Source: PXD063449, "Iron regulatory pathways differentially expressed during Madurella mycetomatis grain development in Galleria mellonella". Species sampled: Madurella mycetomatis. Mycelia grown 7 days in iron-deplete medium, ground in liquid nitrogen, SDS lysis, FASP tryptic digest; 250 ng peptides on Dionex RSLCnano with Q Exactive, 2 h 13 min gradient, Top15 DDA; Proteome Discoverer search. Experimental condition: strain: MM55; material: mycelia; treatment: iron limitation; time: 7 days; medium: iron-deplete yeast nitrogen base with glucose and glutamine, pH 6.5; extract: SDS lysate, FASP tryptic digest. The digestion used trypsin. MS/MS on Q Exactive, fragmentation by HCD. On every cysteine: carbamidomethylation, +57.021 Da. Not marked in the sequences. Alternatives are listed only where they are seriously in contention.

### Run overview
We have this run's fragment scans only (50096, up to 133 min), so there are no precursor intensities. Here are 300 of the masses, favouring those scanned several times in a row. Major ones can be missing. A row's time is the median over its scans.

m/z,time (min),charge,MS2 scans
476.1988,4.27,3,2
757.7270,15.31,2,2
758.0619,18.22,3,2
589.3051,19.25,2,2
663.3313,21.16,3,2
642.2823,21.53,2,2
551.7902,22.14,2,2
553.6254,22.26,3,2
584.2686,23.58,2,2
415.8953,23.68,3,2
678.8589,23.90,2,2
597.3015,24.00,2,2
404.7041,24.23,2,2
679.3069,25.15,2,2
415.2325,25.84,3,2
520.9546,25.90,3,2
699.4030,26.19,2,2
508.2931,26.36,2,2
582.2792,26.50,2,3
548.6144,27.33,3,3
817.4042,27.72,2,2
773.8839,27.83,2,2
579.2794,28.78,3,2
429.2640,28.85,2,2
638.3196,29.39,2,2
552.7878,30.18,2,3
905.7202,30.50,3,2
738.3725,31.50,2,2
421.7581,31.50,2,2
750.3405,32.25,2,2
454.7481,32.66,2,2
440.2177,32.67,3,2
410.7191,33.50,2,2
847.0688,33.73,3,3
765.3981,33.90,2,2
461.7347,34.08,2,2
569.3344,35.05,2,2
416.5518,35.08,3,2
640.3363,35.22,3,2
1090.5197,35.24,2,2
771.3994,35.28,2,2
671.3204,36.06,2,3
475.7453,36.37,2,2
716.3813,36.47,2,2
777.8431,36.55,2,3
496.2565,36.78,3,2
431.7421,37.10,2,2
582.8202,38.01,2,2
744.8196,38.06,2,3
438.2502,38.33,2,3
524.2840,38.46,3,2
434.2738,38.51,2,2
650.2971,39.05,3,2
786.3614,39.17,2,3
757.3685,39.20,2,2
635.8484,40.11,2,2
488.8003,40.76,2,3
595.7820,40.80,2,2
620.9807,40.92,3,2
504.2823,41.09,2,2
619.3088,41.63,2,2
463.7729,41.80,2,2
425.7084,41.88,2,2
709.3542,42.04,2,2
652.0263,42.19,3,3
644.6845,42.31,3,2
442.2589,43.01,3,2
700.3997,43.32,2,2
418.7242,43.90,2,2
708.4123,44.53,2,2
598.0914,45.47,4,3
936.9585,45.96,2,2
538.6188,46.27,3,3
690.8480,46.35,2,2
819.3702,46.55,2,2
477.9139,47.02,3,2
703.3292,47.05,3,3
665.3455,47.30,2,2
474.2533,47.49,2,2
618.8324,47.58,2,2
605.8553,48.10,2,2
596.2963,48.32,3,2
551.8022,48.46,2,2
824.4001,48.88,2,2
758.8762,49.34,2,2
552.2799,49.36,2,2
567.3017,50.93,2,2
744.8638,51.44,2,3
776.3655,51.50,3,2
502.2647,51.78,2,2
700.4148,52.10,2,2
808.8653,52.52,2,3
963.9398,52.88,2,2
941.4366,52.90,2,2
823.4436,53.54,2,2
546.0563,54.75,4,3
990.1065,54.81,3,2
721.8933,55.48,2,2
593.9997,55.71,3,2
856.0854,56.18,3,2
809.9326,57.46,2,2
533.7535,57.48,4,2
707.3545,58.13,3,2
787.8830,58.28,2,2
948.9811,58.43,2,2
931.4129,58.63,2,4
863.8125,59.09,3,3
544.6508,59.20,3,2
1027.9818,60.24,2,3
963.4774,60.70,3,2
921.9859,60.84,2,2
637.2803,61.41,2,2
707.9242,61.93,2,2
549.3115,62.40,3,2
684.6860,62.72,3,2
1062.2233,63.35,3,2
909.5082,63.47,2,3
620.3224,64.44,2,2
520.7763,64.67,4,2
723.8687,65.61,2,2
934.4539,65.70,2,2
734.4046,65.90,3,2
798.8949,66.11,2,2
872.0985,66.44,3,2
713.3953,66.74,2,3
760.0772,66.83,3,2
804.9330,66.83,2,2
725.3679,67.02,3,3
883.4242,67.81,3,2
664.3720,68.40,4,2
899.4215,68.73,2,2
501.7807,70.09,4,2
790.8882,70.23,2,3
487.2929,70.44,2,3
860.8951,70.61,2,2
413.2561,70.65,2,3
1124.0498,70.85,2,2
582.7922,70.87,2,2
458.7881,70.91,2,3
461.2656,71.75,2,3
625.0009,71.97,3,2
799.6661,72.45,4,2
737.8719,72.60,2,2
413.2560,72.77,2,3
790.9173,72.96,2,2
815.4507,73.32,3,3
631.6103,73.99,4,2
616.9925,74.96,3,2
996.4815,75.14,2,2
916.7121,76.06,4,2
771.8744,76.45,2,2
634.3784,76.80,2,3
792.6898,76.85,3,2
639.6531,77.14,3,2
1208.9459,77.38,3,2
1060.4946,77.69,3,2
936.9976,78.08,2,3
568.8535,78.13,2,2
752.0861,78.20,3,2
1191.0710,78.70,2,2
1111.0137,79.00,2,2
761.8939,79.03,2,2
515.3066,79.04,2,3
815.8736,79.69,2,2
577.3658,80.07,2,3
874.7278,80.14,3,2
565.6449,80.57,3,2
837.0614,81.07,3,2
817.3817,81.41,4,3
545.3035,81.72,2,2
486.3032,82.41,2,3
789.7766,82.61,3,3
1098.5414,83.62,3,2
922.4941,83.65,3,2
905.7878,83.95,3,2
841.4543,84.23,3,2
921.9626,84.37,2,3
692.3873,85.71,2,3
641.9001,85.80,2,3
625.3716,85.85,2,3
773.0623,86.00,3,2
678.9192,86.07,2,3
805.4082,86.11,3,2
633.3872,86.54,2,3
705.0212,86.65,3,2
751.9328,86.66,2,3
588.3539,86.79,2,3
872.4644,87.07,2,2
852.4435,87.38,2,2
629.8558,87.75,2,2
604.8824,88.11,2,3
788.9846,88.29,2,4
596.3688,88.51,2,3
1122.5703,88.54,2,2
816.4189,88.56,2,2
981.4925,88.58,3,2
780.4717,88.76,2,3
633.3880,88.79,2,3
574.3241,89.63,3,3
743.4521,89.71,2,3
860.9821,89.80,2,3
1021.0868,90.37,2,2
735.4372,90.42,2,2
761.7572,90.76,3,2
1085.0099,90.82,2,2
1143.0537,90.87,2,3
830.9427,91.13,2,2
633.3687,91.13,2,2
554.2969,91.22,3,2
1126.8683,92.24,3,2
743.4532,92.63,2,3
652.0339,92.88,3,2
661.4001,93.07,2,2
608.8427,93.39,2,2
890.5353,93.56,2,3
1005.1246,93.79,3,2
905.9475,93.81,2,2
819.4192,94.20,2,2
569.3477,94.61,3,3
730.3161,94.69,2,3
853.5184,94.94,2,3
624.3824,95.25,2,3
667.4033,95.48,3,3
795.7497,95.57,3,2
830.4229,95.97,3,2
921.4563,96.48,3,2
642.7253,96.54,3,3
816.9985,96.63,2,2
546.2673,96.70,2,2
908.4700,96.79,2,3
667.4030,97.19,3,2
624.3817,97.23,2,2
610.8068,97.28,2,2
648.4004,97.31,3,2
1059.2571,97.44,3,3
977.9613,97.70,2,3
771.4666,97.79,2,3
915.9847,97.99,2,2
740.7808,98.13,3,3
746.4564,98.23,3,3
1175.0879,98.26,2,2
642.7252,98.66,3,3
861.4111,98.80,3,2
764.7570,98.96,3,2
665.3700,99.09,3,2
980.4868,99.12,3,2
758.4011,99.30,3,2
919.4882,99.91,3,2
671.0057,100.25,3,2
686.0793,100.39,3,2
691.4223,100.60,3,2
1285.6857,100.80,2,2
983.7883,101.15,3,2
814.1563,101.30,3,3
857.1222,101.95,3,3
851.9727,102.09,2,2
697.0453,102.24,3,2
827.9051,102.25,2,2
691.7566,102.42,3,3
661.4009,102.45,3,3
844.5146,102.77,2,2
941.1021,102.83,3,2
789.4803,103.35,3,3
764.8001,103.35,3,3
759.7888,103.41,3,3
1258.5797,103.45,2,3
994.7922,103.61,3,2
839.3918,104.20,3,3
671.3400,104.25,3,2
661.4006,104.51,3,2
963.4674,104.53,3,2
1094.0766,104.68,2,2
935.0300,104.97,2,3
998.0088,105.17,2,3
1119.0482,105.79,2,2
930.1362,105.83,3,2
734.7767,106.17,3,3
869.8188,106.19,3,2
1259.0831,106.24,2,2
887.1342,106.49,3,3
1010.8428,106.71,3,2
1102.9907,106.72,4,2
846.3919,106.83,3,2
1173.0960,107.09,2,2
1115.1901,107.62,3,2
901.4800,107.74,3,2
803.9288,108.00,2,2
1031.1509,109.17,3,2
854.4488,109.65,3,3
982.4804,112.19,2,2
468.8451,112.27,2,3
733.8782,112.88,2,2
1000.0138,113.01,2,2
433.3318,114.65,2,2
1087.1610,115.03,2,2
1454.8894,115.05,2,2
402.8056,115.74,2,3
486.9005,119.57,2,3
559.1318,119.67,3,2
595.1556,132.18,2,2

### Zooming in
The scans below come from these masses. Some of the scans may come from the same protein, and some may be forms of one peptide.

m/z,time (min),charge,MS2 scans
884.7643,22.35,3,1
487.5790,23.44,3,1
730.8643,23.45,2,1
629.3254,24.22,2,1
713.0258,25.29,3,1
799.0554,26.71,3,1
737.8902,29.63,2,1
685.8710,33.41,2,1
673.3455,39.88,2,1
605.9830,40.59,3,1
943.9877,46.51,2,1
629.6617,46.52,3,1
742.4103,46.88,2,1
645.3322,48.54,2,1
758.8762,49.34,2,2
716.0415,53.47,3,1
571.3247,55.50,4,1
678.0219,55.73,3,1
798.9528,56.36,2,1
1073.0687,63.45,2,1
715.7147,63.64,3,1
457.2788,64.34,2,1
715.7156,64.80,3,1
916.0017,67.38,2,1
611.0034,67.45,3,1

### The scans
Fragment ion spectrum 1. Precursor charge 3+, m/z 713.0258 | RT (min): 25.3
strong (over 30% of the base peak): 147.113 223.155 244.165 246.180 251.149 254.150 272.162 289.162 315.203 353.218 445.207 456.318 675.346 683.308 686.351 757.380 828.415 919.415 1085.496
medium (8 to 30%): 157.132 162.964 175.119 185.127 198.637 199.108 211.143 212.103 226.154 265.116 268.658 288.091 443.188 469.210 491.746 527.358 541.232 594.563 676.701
Peptide matches:
#1 LASVPSGGGGGAAAAGGAAAGGGAEAPK, 0.90
Fragment ions:
244.165 y_2
254.150 b_3-H2O
686.351 y_8
828.415 y_10
757.380 y_9
353.218 b_4-H2O
315.203 y_3
147.113 y_1
272.162 b_3
185.127 b_2
226.154 y_2-H2O
157.132 a_2

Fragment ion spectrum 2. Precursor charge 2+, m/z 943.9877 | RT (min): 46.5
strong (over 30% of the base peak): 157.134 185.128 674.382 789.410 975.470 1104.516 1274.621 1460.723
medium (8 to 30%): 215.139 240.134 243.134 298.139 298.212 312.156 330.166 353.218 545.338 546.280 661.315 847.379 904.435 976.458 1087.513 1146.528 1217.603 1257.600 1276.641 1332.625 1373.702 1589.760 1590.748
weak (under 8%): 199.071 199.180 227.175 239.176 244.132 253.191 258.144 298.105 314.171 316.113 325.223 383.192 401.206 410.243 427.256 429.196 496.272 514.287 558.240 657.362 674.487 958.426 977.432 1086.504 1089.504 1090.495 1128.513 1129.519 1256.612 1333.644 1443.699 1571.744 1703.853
Peptide matches:
#1 ALLESVGIEADDERLEK, 0.99
Fragment ions:
1274.621 y_11
674.382 y_5
185.128 b_2
1104.516 y_9
1460.723 y_13
157.134 a_2
789.410 y_6
975.470 y_8
243.134 int. LE
298.212 b_3
1217.603 y_10
545.338 y_4
312.156 int. LES-H2O
904.435 y_7
330.166 int. LES
1257.600 y_11-NH3
1589.760 y_14
215.139 int. LE-CO
427.256 b_4
1086.504 y_9-H2O
429.196 int. IEAD
227.175 int. LL
199.180 int. LL-CO
258.144 y_2-H2O
316.113 int. EAD
1256.612 y_11-H2O
1571.744 y_14-H2O
314.171 int. IEA
496.272 b_5-H2O
1443.699 y_13-NH3
298.105 int. EAD-H2O
657.362 y_5-NH3
514.287 b_5

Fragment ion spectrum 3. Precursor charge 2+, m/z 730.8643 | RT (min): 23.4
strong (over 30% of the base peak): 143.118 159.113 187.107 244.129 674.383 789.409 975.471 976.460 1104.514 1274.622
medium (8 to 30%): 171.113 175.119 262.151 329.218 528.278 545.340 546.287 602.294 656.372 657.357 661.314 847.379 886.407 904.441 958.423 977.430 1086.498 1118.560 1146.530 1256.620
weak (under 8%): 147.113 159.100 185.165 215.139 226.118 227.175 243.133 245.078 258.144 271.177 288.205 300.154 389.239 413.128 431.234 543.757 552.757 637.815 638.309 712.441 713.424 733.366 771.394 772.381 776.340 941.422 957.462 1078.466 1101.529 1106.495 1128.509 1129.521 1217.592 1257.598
Against scan 2, this peptide measures about 426.25 Da lighter. The peaks in common include that scan's y_4, y_5, y_6, y_7, y_8, y_9, y_10 and y_11.
Peptide matches:
#1 SVGIEADDERLEK, 0.99
Fragment ions:
159.113 a_2
1104.514 y_9
674.383 y_5
244.129 b_3
975.471 y_8
187.107 b_2
1274.622 y_11
143.118 int. GI-CO
789.409 y_6
1086.498 y_9-H2O
904.441 y_7
171.113 int. GI
545.340 y_4
1256.620 y_11-H2O
656.372 y_5-H2O
657.357 y_5-NH3
528.278 int. ERLE
1217.592 y_10
771.394 y_6-H2O
772.381 y_6-NH3
258.144 y_2-H2O
1257.598 y_11-NH3
957.462 y_8-H2O
552.757 y_9 2+
300.154 int. GIE
243.133 int. IE
637.815 y_11 2+
147.113 y_1
215.139 int. IE-CO
226.118 b_3-H2O
543.757 y_9-H2O 2+
245.078 int. DE
389.239 y_3

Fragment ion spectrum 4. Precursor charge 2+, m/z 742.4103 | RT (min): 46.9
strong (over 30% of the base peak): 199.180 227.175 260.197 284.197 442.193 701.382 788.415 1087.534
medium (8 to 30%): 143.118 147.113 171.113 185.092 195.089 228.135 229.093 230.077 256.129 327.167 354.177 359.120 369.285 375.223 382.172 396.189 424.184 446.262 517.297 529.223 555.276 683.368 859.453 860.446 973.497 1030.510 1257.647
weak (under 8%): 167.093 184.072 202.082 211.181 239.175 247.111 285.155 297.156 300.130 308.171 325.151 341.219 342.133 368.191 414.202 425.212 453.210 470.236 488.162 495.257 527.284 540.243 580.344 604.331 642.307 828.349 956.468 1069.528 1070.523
Peptide matches:
#1 LLGLGGNASPSAADIK, 0.99
Fragment ions:
701.382 y_7
284.197 b_3
199.180 a_2
442.193 int. PSAAD
227.175 b_2
788.415 y_8
1087.534 y_12
260.197 y_2
859.453 y_9
1030.510 y_11
143.118 int. LG-CO
1257.647 y_14
375.223 y_3
171.113 int. LG
446.262 y_4
147.113 y_1
517.297 y_5
228.135 int. GLG
555.276 int. PSAADI
229.093 int. GGN
256.129 int. ASP
683.368 y_7-H2O
327.167 int. PSAA
973.497 y_10
185.092 int. SP
604.331 y_6
300.130 int. GGNA
341.219 int. LGLG
1070.523 y_12-H2O iso1
956.468 y_10-NH3
1069.528 y_12-H2O
285.155 int. GLGG

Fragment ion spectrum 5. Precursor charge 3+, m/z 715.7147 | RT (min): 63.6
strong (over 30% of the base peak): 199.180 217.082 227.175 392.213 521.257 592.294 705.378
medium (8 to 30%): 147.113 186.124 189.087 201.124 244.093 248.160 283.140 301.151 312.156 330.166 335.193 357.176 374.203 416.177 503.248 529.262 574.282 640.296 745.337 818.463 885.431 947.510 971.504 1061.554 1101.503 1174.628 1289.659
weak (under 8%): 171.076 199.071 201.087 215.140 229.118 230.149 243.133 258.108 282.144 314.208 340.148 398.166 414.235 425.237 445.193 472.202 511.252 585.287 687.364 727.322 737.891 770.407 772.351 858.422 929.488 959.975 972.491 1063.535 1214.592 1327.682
Peptide matches:
#1 LLSELDGKDINELIAEGSTK, 0.99
Fragment ions:
199.180 a_2
592.294 y_6
705.378 y_7
392.213 y_4
217.082 int. SE
521.257 y_5
227.175 b_2
818.463 y_8
1289.659 y_12
189.087 int. ST
248.160 y_2
1061.554 y_10
330.166 int. LSE
186.124 int. GK
147.113 y_1
335.193 y_3
301.151 int. DGK
947.510 y_9
416.177 int. DGKD
971.504 b_9
1174.628 y_11
244.093 int. NE
503.248 y_5-H2O
357.176 int. INE
312.156 int. LSE-H2O
201.124 int. LS
374.203 y_4-H2O
574.282 y_6-H2O
229.118 int. LD
472.202 int. DINE
959.975 y_18 2+
215.140 int. EL-CO
929.488 y_9-H2O
230.149 y_2-H2O
445.193 int. SELD
314.208 b_3
201.087 int. AE
737.891 y_14 2+
414.235 int. LDGK
243.133 int. EL
171.076 int. ST-H2O
687.364 y_7-H2O
199.071 int. SE-H2O
1327.682 b_12
425.237 b_4-H2O
258.108 int. AEG

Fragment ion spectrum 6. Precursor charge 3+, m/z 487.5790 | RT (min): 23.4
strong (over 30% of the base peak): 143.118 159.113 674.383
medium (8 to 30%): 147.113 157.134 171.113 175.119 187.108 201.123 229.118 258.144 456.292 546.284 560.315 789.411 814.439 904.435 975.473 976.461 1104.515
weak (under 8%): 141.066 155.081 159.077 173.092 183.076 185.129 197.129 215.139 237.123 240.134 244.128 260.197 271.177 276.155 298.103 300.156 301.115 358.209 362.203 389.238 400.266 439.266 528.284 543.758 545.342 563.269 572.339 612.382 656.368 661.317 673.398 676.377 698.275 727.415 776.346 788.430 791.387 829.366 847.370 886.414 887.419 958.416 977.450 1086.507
Same neutral mass as scan 3, in a different charge state and at about the same time. Shared peaks include scan 3's y_1, y_3, y_4, y_5, y_6, y_7, y_8 and y_9.
Peptide matches:
#1 SVGIEADDERLEK, 0.99
Fragment ions:
159.113 a_2
143.118 int. GI-CO
674.383 y_5
975.473 y_8
1104.515 y_9
171.113 int. GI
904.435 y_7
789.411 y_6
187.108 b_2
147.113 y_1
258.144 y_2-H2O
545.342 y_4
300.156 int. GIE
1086.507 y_9-H2O
244.128 b_3
543.758 y_9-H2O 2+
656.368 y_5-H2O
276.155 y_2
389.238 y_3

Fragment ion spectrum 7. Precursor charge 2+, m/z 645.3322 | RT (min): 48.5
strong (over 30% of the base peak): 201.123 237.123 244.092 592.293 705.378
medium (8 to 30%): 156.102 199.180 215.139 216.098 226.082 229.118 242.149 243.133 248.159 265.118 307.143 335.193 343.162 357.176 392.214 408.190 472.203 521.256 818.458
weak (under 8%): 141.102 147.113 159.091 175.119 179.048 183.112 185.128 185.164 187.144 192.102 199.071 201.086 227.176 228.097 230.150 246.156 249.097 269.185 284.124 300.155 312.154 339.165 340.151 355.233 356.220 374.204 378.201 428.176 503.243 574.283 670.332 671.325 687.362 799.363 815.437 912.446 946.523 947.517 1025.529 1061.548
Against scan 5, the neutral mass is about 855.47 Da lighter. The peaks in common include scan 5's y_2, y_3, y_4, y_5, y_6, y_7, y_8 and y_10. Shifted by that mass: that scan's b_12 to 472.203 (b_4 here).
Peptide matches:
#1 DINELIAEGSTK, 0.99
Fragment ions:
201.123 a_2
592.293 y_6
705.378 y_7
244.092 int. NE
392.214 y_4
818.458 y_8
229.118 b_2
357.176 int. INE
521.256 y_5
226.082 int. NE-H2O
216.098 int. NE-CO
472.203 b_4
343.162 b_3
335.193 y_3
248.159 y_2
215.139 int. EL-CO
199.180 int. LI-CO
243.133 int. EL
147.113 y_1
201.086 int. AE
227.176 int. LI
1061.548 y_10
503.243 y_5-H2O
185.128 int. IA
374.204 y_4-H2O
574.283 y_6-H2O
687.362 y_7-H2O
339.165 int. INE-H2O
356.220 int. ELI
230.150 y_2-H2O

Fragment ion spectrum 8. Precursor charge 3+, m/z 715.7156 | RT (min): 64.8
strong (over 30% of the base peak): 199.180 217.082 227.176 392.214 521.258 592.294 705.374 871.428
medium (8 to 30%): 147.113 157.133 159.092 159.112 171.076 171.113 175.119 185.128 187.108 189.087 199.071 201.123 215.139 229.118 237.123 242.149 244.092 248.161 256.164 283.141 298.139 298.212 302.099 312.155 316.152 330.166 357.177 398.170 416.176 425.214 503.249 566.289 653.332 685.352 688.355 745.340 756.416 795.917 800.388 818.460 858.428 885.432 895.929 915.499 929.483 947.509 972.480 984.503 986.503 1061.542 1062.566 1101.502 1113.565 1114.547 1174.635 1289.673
Same precursor as scan 5. Recurring here: that scan's y_5, y_6, y_7, y_8, y_9, y_10, y_11 and y_12.
Peptide matches:
#1 LLSELDGKDINELIAEGSTK, 0.99
Fragment ions:
199.180 a_2
592.294 y_6
705.374 y_7
392.214 y_4
217.082 int. SE
521.258 y_5
227.176 b_2
416.176 int. DGKD
229.118 int. LD
185.128 int. IA
159.092 y_3-H2O 2+
189.087 int. ST
688.355 y_7-NH3
818.460 y_8
1061.542 y_10
201.123 int. LS
199.071 int. SE-H2O
1174.635 y_11
248.161 y_2
147.113 y_1
929.483 y_9-H2O
244.092 int. NE
947.509 y_9
298.212 int. LIA
357.177 int. INE
171.076 int. ST-H2O
1289.673 y_12
157.133 int. IA-CO
312.155 int. LSE-H2O
330.166 int. LSE
503.249 y_5-H2O

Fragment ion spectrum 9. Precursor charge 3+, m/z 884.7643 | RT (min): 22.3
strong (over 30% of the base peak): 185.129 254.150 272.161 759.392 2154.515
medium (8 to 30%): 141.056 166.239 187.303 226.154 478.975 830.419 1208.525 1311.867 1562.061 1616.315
Against scan 1, this peptide measures about 515.22 Da heavier. Shared peaks include that scan's b_2 and b_3. Shifted by that mass: scan 1's y_2 to 759.392 (y_6 here), y_3 to 830.419 (y_7 here).
Peptide matches:
#1 LASVPSGGGGGAAAAGGAAAGGGAEAPKEEEK, 0.60
Fragment ions:
254.150 b_3-H2O
759.392 y_6
272.161 b_3
185.129 b_2
830.419 y_7
226.154 int. PK

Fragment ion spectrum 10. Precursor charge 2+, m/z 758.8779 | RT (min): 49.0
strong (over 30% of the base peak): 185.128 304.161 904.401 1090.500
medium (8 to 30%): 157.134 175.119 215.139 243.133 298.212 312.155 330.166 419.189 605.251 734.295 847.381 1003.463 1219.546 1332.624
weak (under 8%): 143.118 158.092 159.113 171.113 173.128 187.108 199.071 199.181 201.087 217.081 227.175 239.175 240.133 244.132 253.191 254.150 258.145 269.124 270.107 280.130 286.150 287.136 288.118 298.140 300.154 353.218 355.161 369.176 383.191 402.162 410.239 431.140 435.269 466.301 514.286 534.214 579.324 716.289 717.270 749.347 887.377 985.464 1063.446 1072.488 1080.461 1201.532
Against scan 2, this peptide measures about 370.22 Da lighter. Shared peaks include scan 2's b_2, b_3 and b_5. Shifted by that mass: that scan's y_4 to 175.119 (y_1 here), y_5 to 304.161 (y_2 here), y_6 to 419.189 (y_3 here), y_7 to 534.214 (y_4 here), y_8 to 605.251 (y_5 here).
Peptide matches:
#1 ALLESVGIEADDER, 0.99
Fragment ions:
904.401 y_8
304.161 y_2
1090.500 y_10
185.128 b_2
157.134 a_2
419.189 y_3
734.295 y_6
605.251 y_5
175.119 y_1
1219.546 y_11
1003.463 y_9
243.133 int. LE
847.381 y_7
312.155 int. LES-H2O
298.212 b_3
1332.624 y_12
330.166 int. LES
215.139 int. LE-CO
1201.532 y_11-H2O
534.214 y_4
887.377 y_8-NH3
227.175 int. LL
199.071 int. ES-H2O
171.113 int. GI
199.181 int. LL-CO
300.154 int. GIE
716.289 y_6-H2O
158.092 y_1-NH3
143.118 int. GI-CO
159.113 int. SV-CO
287.136 y_2-NH3
431.140 int. EADD
1072.488 y_10-H2O
201.087 int. EA
217.081 int. ES
187.108 int. SV
402.162 y_3-NH3
985.464 y_9-H2O
286.150 y_2-H2O
717.270 y_6-NH3
514.286 b_5

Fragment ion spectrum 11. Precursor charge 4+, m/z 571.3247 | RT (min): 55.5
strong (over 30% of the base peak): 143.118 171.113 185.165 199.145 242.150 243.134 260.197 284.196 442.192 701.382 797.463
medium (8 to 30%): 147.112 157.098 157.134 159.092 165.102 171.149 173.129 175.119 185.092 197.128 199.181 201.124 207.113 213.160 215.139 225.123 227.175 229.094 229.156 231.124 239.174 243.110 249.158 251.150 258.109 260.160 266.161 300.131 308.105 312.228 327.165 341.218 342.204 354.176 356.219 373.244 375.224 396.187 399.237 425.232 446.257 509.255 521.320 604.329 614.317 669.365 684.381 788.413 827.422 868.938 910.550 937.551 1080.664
Peptide matches:
#1 KHLAAYLLLGLGGNASPSAADIK with an M+2 precursor, 0.99
Fragment ions:
701.382 y_7
442.192 int. PSAAD
797.463 b_7
284.196 int. LLG
260.197 y_2
147.112 y_1
910.550 b_8
684.381 b_6
788.413 y_8
341.218 int. LGLG
604.329 y_6
1080.664 b_10
521.320 b_5
327.165 int. PSAA
229.094 int. GGN
300.131 int. GGNA
258.109 int. AAD
266.161 b_2
243.110 int. GNA
399.237 b_7 2+
446.257 y_4
375.224 y_3

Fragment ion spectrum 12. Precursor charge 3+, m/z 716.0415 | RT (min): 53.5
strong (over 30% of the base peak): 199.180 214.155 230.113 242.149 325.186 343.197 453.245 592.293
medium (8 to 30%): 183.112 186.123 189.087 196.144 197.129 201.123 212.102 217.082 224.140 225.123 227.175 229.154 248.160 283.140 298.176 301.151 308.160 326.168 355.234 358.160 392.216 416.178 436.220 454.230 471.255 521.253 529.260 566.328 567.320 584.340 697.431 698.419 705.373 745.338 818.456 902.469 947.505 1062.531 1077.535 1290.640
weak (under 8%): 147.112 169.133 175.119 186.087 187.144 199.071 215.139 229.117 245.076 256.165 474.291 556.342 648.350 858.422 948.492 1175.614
Against scan 8, the neutral mass is about 0.98 Da heavier. Shared peaks include scan 8's y_1, y_2, y_4, y_5, y_6, y_7, y_8 and y_9. Shifted by that mass: that scan's y_10 to 1062.531, y_11 to 1175.614, y_12 to 1290.640.
Peptide matches:
#1 LLSELDGKDIN[Deamidated]ELIAEGSTK, 0.98
Fragment ions:
199.180 a_2
592.293 y_6
1062.531 y_10
818.456 y_8
392.216 y_4
227.175 b_2
521.253 y_5
705.373 y_7
248.160 y_2
947.505 y_9
1290.640 y_12
416.178 int. DGKD
358.160 int. ELD
301.151 int. DGK
1175.614 y_11
147.112 y_1

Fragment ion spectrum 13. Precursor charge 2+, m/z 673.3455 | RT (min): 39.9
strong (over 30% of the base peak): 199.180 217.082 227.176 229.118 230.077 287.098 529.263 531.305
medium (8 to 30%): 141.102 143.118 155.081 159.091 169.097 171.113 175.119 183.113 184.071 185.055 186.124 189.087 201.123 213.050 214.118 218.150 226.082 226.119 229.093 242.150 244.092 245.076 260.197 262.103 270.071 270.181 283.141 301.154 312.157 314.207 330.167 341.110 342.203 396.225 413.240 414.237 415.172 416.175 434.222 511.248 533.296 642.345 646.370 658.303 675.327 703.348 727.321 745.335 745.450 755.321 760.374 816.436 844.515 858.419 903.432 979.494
Against scan 5, the neutral mass is about 799.45 Da lighter. The peaks in common include that scan's b_2 and b_3. Moved by the same mass: scan 5's y_10 to 262.103 (y_2 here).
Peptide matches:
#1 LLSELDGKDINE, 0.70
Fragment ions:
199.180 a_2
227.176 b_2
244.092 y_2-H2O
675.327 y_6
245.076 y_2-NH3
262.103 y_2
658.303 y_6-NH3
314.207 b_3
903.432 y_8

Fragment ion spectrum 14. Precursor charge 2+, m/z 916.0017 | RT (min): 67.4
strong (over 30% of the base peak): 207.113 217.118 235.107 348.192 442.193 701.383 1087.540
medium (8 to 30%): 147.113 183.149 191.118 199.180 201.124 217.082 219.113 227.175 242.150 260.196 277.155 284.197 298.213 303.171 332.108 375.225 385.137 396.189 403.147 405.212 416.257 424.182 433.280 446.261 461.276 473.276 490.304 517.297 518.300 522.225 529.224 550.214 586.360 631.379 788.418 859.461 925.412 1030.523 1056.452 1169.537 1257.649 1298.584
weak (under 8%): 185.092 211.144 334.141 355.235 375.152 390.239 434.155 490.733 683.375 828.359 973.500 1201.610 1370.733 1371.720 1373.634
Compared with scan 4, this peptide measures about 347.18 Da heavier. Shared peaks include that scan's y_5, y_7, y_8, y_9, y_10, y_11, y_12 and y_14. Shifted by that mass: that scan's b_3 to 631.379 (b_6 here).
Peptide matches:
#1 AYLLLGLGGNASPSAADIK, 0.99
Fragment ions:
348.192 b_3
235.107 b_2
701.383 y_7
442.193 int. PSAAD
207.113 a_2
1087.540 y_12
788.418 y_8
1257.649 y_14
260.196 y_2
227.175 int. LL
199.180 int. LL-CO
375.225 y_3
461.276 b_4
277.155 int. YL
284.197 int. LLG
1030.523 y_11
517.297 y_5
859.461 y_9
446.261 y_4
433.280 a_4
147.113 y_1
631.379 b_6
973.500 y_10
1370.733 y_15
390.239 int. YLL
185.092 int. SP
683.375 y_7-H2O

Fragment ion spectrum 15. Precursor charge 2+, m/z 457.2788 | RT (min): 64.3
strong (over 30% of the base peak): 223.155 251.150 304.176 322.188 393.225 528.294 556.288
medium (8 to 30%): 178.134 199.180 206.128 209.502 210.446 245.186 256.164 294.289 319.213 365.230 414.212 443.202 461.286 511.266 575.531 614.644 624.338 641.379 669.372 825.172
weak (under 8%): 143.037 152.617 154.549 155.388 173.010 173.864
Peptide matches:
#1 HLAAYLLL, 0.95
Fragment ions:
556.288 b_5
251.150 b_2
528.294 a_5
393.225 b_4
223.155 a_2
304.176 b_3-H2O
322.188 b_3
669.372 b_6
245.186 y_2
365.230 a_4
641.379 a_6
256.164 int. LAA

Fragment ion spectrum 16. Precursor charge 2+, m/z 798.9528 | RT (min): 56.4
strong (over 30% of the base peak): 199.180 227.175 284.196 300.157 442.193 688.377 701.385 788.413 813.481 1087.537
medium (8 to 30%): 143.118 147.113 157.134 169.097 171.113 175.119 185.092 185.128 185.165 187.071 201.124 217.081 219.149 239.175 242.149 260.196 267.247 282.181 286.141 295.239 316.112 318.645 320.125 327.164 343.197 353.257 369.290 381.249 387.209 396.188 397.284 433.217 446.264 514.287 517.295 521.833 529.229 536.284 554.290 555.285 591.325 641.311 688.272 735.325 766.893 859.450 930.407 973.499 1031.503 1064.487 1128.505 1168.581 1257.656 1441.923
Compared with scan 4, this peptide measures about 113.09 Da heavier. Shared peaks include scan 4's y_4, y_5, y_7, y_8, y_9, y_10, y_12 and y_14. Moved by the same mass: that scan's b_3 to 397.284 (b_4 here).
Peptide matches:
#1 LLLGLGGNASPSAADIK, 0.99
Fragment ions:
701.385 y_7
199.180 a_2
227.175 b_2
284.196 int. LLG
442.193 int. PSAAD
300.157 int. ADI
788.413 y_8
1087.537 y_12
260.196 y_2
859.450 y_9
147.113 y_1
1257.656 y_14
397.284 b_4
973.499 y_10
517.295 y_5
446.264 y_4
327.164 int. PSAA

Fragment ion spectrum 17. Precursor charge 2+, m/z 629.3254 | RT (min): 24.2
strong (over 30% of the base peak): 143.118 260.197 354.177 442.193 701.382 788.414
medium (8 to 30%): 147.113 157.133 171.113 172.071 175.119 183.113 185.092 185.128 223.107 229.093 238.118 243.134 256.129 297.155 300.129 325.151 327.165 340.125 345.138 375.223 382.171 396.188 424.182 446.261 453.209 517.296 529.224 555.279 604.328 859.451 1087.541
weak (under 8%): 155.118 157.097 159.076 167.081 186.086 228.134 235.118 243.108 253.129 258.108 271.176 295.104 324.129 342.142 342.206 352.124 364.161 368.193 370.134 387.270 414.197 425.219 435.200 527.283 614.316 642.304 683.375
Against scan 4, the neutral mass is about 226.17 Da lighter. The peaks in common include scan 4's y_3, y_4, y_5, y_6, y_7, y_8, y_9 and y_12.
Peptide matches:
#1 GLGGNASPSAADIK, 0.99
Fragment ions:
701.382 y_7
442.193 int. PSAAD
143.118 a_2
788.414 y_8
260.197 y_2
382.171 b_5-NH3
229.093 int. GGN
171.113 b_2
375.223 y_3
147.113 y_1
859.451 y_9
446.261 y_4
604.328 y_6
327.165 int. PSAA
517.296 y_5
1087.541 y_12
256.129 int. ASP
185.092 int. SP
238.118 int. ASP-H2O
345.138 int. SAAD
172.071 int. GN
453.209 b_6-NH3
555.279 int. PSAADI
300.129 int. GGNA
167.081 int. SP-H2O
228.134 b_3
243.108 int. GNA
683.375 y_7-H2O
157.097 int. SP-CO
159.076 int. AS
258.108 int. AAD
186.086 int. NA

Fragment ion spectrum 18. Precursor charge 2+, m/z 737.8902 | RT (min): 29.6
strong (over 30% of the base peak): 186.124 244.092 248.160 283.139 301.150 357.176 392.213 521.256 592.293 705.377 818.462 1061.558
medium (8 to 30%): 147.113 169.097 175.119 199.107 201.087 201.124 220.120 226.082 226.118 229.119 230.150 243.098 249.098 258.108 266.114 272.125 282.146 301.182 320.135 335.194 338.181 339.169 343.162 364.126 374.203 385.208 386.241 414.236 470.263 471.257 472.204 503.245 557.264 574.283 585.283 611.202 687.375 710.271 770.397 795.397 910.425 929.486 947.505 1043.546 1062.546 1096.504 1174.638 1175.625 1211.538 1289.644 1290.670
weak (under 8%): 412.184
Against scan 7, this peptide measures about 185.12 Da heavier. Recurring here: scan 7's y_2, y_3, y_4, y_5, y_6, y_7, y_8 and y_10. Shifted by that mass: that scan's b_2 to 414.236 (b_4 here).
Peptide matches:
#1 GKDINELIAEGSTK, 0.99
Fragment ions:
592.293 y_6
301.150 b_3
392.213 y_4
186.124 b_2
705.377 y_7
818.462 y_8
521.256 y_5
357.176 int. INE
283.139 b_3-H2O
1061.558 y_10
248.160 y_2
244.092 int. NE
947.505 y_9
147.113 y_1
201.124 int. DI-CO
335.194 y_3
472.204 int. DINE
414.236 b_4
1174.638 y_11
386.241 a_4
470.263 int. INEL
503.245 y_5-H2O
343.162 int. DIN
258.108 int. AEG
1043.546 y_10-H2O
229.119 int. DI
574.283 y_6-H2O
374.203 y_4-H2O
169.097 b_2-NH3
201.087 int. AE
770.397 b_7
226.082 int. NE-H2O
339.169 int. INE-H2O
929.486 y_9-H2O
230.150 y_2-H2O
471.257 int. KDIN

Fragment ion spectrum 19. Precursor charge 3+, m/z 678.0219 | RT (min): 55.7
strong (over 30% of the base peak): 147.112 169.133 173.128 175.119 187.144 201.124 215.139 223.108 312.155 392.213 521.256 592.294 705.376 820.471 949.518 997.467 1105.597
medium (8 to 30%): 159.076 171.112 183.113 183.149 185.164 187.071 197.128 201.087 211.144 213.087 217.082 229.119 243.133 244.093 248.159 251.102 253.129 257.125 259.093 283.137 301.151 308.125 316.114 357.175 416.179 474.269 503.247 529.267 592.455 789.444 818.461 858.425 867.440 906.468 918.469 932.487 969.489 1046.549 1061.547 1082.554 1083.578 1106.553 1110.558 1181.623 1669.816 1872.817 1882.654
Against scan 5, the neutral mass is about 113.08 Da lighter. Shared peaks include scan 5's y_1, y_2, y_4, y_5, y_6, y_7, y_8 and y_10. Moved by the same mass: that scan's b_3 to 201.124 (b_2 here), b_9 to 858.425 (b_8 here).
Peptide matches:
#1 LSELDGKDINELIAEGSTK, 0.99
Fragment ions:
592.294 y_6
705.376 y_7
392.213 y_4
201.124 b_2
147.112 y_1
521.256 y_5
312.155 b_3-H2O
173.128 a_2
416.179 int. DGKD
183.113 b_2-H2O
818.461 y_8
248.159 y_2
1061.547 y_10
858.425 b_8
301.151 int. DGK
357.175 int. INE
503.247 y_5-H2O

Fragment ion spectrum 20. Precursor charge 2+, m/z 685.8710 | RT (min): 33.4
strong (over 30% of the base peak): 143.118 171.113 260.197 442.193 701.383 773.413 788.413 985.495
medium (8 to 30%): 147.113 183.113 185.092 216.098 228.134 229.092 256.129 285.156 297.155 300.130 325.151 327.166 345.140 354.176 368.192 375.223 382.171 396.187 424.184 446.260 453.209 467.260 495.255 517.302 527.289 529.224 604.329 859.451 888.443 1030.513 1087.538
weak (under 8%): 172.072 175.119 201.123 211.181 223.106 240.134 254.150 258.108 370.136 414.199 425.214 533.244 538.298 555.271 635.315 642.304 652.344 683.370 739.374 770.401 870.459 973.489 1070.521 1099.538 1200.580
Relative to scan 4, the neutral mass is about 113.08 Da lighter. Recurring here: that scan's y_5, y_6, y_7, y_8, y_9, y_10, y_11 and y_12. Shifted by that mass: scan 4's b_3 to 171.113 (b_2 here).
Peptide matches:
#1 LGLGGNASPSAADIK, 0.90
Fragment ions:
701.383 y_7
442.193 int. PSAAD
788.413 y_8
171.113 b_2
260.197 y_2
143.118 a_2
1087.538 y_12
147.113 y_1
859.451 y_9
375.223 y_3
1030.513 y_11
228.134 int. GLG
446.260 y_4
517.302 y_5
256.129 int. ASP
604.329 y_6
185.092 int. SP
495.255 b_6-NH3
327.166 int. PSAA
300.130 int. GGNA
285.156 int. GLGG
229.092 int. GGN
345.140 int. SAAD
770.401 y_8-H2O
973.489 y_10
172.072 int. GN
683.370 y_7-H2O
258.108 int. AAD
652.344 b_8-H2O

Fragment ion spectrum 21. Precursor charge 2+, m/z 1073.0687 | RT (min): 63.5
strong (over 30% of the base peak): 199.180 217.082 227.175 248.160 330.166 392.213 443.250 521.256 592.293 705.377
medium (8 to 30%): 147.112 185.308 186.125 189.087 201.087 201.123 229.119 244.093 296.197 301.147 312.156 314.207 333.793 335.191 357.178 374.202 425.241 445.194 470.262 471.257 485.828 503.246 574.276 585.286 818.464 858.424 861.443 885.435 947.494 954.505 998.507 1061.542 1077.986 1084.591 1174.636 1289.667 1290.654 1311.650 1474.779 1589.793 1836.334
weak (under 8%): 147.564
The same neutral mass as scan 5, in a different charge state and at about the same time. The peaks in common include that scan's y_5, y_6, y_7, y_8, y_9, y_10, y_11 and y_12.
Peptide matches:
#1 LLSELDGKDINELIAEGSTK, 0.99
Fragment ions:
592.293 y_6
392.213 y_4
217.082 int. SE
199.180 a_2
227.175 b_2
705.377 y_7
330.166 int. LSE
248.160 y_2
521.256 y_5
443.250 b_4
1061.542 y_10
1474.779 y_14
1289.667 y_12
335.191 y_3
818.464 y_8
1589.793 y_15
357.178 int. INE
1174.636 y_11
296.197 b_3-H2O
425.241 b_4-H2O
201.123 int. LS
312.156 int. LSE-H2O
189.087 int. ST
445.194 int. SELD
147.112 y_1
574.276 y_6-H2O
1084.591 b_10
201.087 int. AE
244.093 int. NE
503.246 y_5-H2O
947.494 y_9
229.119 int. LD
186.125 int. GK
470.262 int. INEL
471.257 int. KDIN
374.202 y_4-H2O
314.207 b_3

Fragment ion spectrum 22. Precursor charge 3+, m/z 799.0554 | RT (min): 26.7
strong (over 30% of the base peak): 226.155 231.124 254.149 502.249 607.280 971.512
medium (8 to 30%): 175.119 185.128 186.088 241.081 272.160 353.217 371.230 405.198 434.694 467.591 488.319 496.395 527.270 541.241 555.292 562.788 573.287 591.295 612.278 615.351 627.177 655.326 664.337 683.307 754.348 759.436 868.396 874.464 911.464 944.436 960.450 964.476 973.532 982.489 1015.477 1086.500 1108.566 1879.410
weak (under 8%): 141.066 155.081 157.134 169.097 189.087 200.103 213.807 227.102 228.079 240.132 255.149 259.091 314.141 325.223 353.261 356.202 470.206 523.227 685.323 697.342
Compared with scan 1, the neutral mass is about 258.09 Da heavier. Recurring here: that scan's b_2 and b_3. Shifted by that mass: scan 1's y_1 to 405.198 (y_3 here), y_2 to 502.249 (y_4 here), y_3 to 573.287 (y_5 here), y_8 to 944.436 (y_10 here), y_9 to 1015.477 (y_11 here).
Peptide matches:
#1 LASVPSGGGGGAAAAGGAAAGGGAEAPKEE, 0.90
Fragment ions:
502.249 y_4
254.149 b_3-H2O
353.217 b_4-H2O
185.128 b_2
911.464 b_12
944.436 y_10
272.160 b_3
1015.477 y_11
573.287 y_5
964.476 b_13-H2O
1086.500 y_12
186.088 int. GGA
405.198 y_3
371.230 b_4
982.489 b_13
259.091 y_2-H2O
200.103 int. GAA
157.134 a_2

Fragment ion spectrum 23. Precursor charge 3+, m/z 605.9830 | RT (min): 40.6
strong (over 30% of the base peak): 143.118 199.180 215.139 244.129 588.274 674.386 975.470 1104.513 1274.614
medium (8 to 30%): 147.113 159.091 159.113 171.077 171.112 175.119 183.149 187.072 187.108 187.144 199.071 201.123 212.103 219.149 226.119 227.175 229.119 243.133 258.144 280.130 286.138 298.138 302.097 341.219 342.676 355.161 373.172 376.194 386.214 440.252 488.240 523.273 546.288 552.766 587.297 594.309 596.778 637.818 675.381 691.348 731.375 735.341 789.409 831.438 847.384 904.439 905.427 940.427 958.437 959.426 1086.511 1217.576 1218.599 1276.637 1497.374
Relative to scan 2, this peptide measures about 71.03 Da lighter. Recurring here: that scan's y_5, y_6, y_7, y_8, y_9 and y_11. Shifted by that mass: scan 2's b_3 to 227.175 (b_2 here).
Peptide matches:
#1 LLESVGIEADDERLEK, 0.99
Fragment ions:
199.180 a_2
1104.513 y_9
674.386 y_5
975.470 y_8
1274.614 y_11
244.129 int. SVG
789.409 y_6
227.175 b_2
904.439 y_7
1086.511 y_9-H2O
488.240 y_8 2+
147.113 y_1
958.437 y_8-NH3
302.097 int. ADD
226.119 int. SVG-H2O
552.766 y_9 2+
637.818 y_11 2+
258.144 y_2-H2O
373.172 int. ESVG

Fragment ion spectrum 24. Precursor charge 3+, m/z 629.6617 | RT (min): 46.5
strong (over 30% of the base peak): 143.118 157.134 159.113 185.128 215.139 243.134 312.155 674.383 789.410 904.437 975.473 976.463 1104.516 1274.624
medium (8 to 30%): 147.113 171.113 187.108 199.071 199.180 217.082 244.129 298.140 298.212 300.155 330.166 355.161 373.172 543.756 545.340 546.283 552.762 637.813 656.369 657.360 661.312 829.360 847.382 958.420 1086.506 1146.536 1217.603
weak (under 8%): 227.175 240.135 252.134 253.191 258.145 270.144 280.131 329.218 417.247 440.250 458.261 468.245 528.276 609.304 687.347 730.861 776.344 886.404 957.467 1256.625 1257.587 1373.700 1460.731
The same neutral mass as scan 2, at another charge and at about the same time. Recurring here: that scan's y_5, y_6, y_7, y_8, y_9, y_10, y_11 and y_13.
Peptide matches:
#1 ALLESVGIEADDERLEK, 0.99
Fragment ions:
157.134 a_2
1104.516 y_9
674.383 y_5
1274.624 y_11
975.473 y_8
185.128 b_2
243.134 int. LE
789.410 y_6
215.139 int. LE-CO
143.118 int. GI-CO
312.155 int. LES-H2O
159.113 int. SV-CO
904.437 y_7
244.129 int. SVG
1086.506 y_9-H2O
1217.603 y_10
637.813 y_11 2+
545.340 y_4
199.071 int. ES-H2O
330.166 int. LES
171.113 int. GI
187.108 int. SV
217.082 int. ES
552.762 y_9 2+
199.180 int. LL-CO
300.155 int. GIE
147.113 y_1
298.212 b_3
373.172 int. ESVG
656.369 y_5-H2O
657.360 y_5-NH3
543.756 y_9-H2O 2+
1257.587 y_11-NH3
258.145 y_2-H2O
687.347 y_12 2+
1373.700 y_12
528.276 int. ERLE
957.467 y_8-H2O
1460.731 y_13
227.175 int. LL
609.304 y_10 2+
730.861 y_13 2+

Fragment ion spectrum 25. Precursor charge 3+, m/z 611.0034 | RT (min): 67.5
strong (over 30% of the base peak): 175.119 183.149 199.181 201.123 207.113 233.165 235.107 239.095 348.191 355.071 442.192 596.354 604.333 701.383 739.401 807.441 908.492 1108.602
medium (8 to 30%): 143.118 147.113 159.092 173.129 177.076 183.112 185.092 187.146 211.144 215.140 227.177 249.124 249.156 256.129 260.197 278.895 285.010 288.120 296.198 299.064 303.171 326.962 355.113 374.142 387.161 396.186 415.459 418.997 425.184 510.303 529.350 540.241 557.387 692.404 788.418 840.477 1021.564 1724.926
The same neutral mass as scan 14, at another charge and at about the same time. Shared peaks include that scan's b_2, b_3, y_1, y_2, y_7 and y_8.
Peptide matches:
#1 AYLLLGLGGNASPSAADIK, 0.90
Fragment ions:
235.107 b_2
701.383 y_7
207.113 a_2
442.192 int. PSAAD
348.191 b_3
604.333 y_6
788.418 y_8
147.113 y_1
260.197 y_2
256.129 int. ASP

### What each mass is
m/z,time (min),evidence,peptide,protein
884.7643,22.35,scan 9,LASVPSGGGGGAAAAGGAAAGGGAEAPKEEEK (uncertain),"60S acidic ribosomal protein P2 (A0A175W089), if the peptide is right"
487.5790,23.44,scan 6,SVGIEADDERLEK,60S acidic ribosomal protein P2 (A0A175W089)
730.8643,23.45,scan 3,SVGIEADDERLEK,60S acidic ribosomal protein P2 (A0A175W089)
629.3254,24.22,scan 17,GLGGNASPSAADIK,60S acidic ribosomal protein P2 (A0A175W089)
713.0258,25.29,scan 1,LASVPSGGGGGAAAAGGAAAGGGAEAPK,60S acidic ribosomal protein P2 (A0A175W089)
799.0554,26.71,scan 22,LASVPSGGGGGAAAAGGAAAGGGAEAPKEE,60S acidic ribosomal protein P2 (A0A175W089)
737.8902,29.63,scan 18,GKDINELIAEGSTK,60S acidic ribosomal protein P2 (A0A175W089)
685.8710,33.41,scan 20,LGLGGNASPSAADIK,60S acidic ribosomal protein P2 (A0A175W089)
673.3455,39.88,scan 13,LLSELDGKDINE (uncertain),"60S acidic ribosomal protein P2 (A0A175W089), if the peptide is right"
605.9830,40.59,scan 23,LLESVGIEADDERLEK,60S acidic ribosomal protein P2 (A0A175W089)
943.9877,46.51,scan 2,ALLESVGIEADDERLEK,60S acidic ribosomal protein P2 (A0A175W089)
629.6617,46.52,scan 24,ALLESVGIEADDERLEK,60S acidic ribosomal protein P2 (A0A175W089)
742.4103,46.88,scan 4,LLGLGGNASPSAADIK,60S acidic ribosomal protein P2 (A0A175W089)
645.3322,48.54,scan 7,DINELIAEGSTK,60S acidic ribosomal protein P2 (A0A175W089)
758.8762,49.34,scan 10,ALLESVGIEADDER,60S acidic ribosomal protein P2 (A0A175W089)
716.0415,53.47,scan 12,LLSELDGKDIN[Deamidated]ELIAEGSTK,60S acidic ribosomal protein P2 (A0A175W089)
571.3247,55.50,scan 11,KHLAAYLLLGLGGNASPSAADIK with an M+2 precursor,60S acidic ribosomal protein P2 (A0A175W089)
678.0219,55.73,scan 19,LSELDGKDINELIAEGSTK,60S acidic ribosomal protein P2 (A0A175W089)
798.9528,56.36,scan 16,LLLGLGGNASPSAADIK,60S acidic ribosomal protein P2 (A0A175W089)
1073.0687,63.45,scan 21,LLSELDGKDINELIAEGSTK,60S acidic ribosomal protein P2 (A0A175W089)
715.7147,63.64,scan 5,LLSELDGKDINELIAEGSTK,60S acidic ribosomal protein P2 (A0A175W089)
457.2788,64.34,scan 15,HLAAYLLL,60S acidic ribosomal protein P2 (A0A175W089)
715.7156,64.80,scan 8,LLSELDGKDINELIAEGSTK,60S acidic ribosomal protein P2 (A0A175W089)
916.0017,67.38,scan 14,AYLLLGLGGNASPSAADIK,60S acidic ribosomal protein P2 (A0A175W089)
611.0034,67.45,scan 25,AYLLLGLGGNASPSAADIK,60S acidic ribosomal protein P2 (A0A175W089)

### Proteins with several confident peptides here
- Scans 1, 2, 3, 4, 5, 6, 7, 8, 10, 11, 12, 14, 15, 16, 17, 18, 19, 20, 21, 22, 23, 24 and 25: 17 peptides of 60S acidic ribosomal protein P2 (MMYC01_206726, A0A175W089). These scans cover residues 2-91 of its 110 residues. Scans 9 and 13 may belong here too.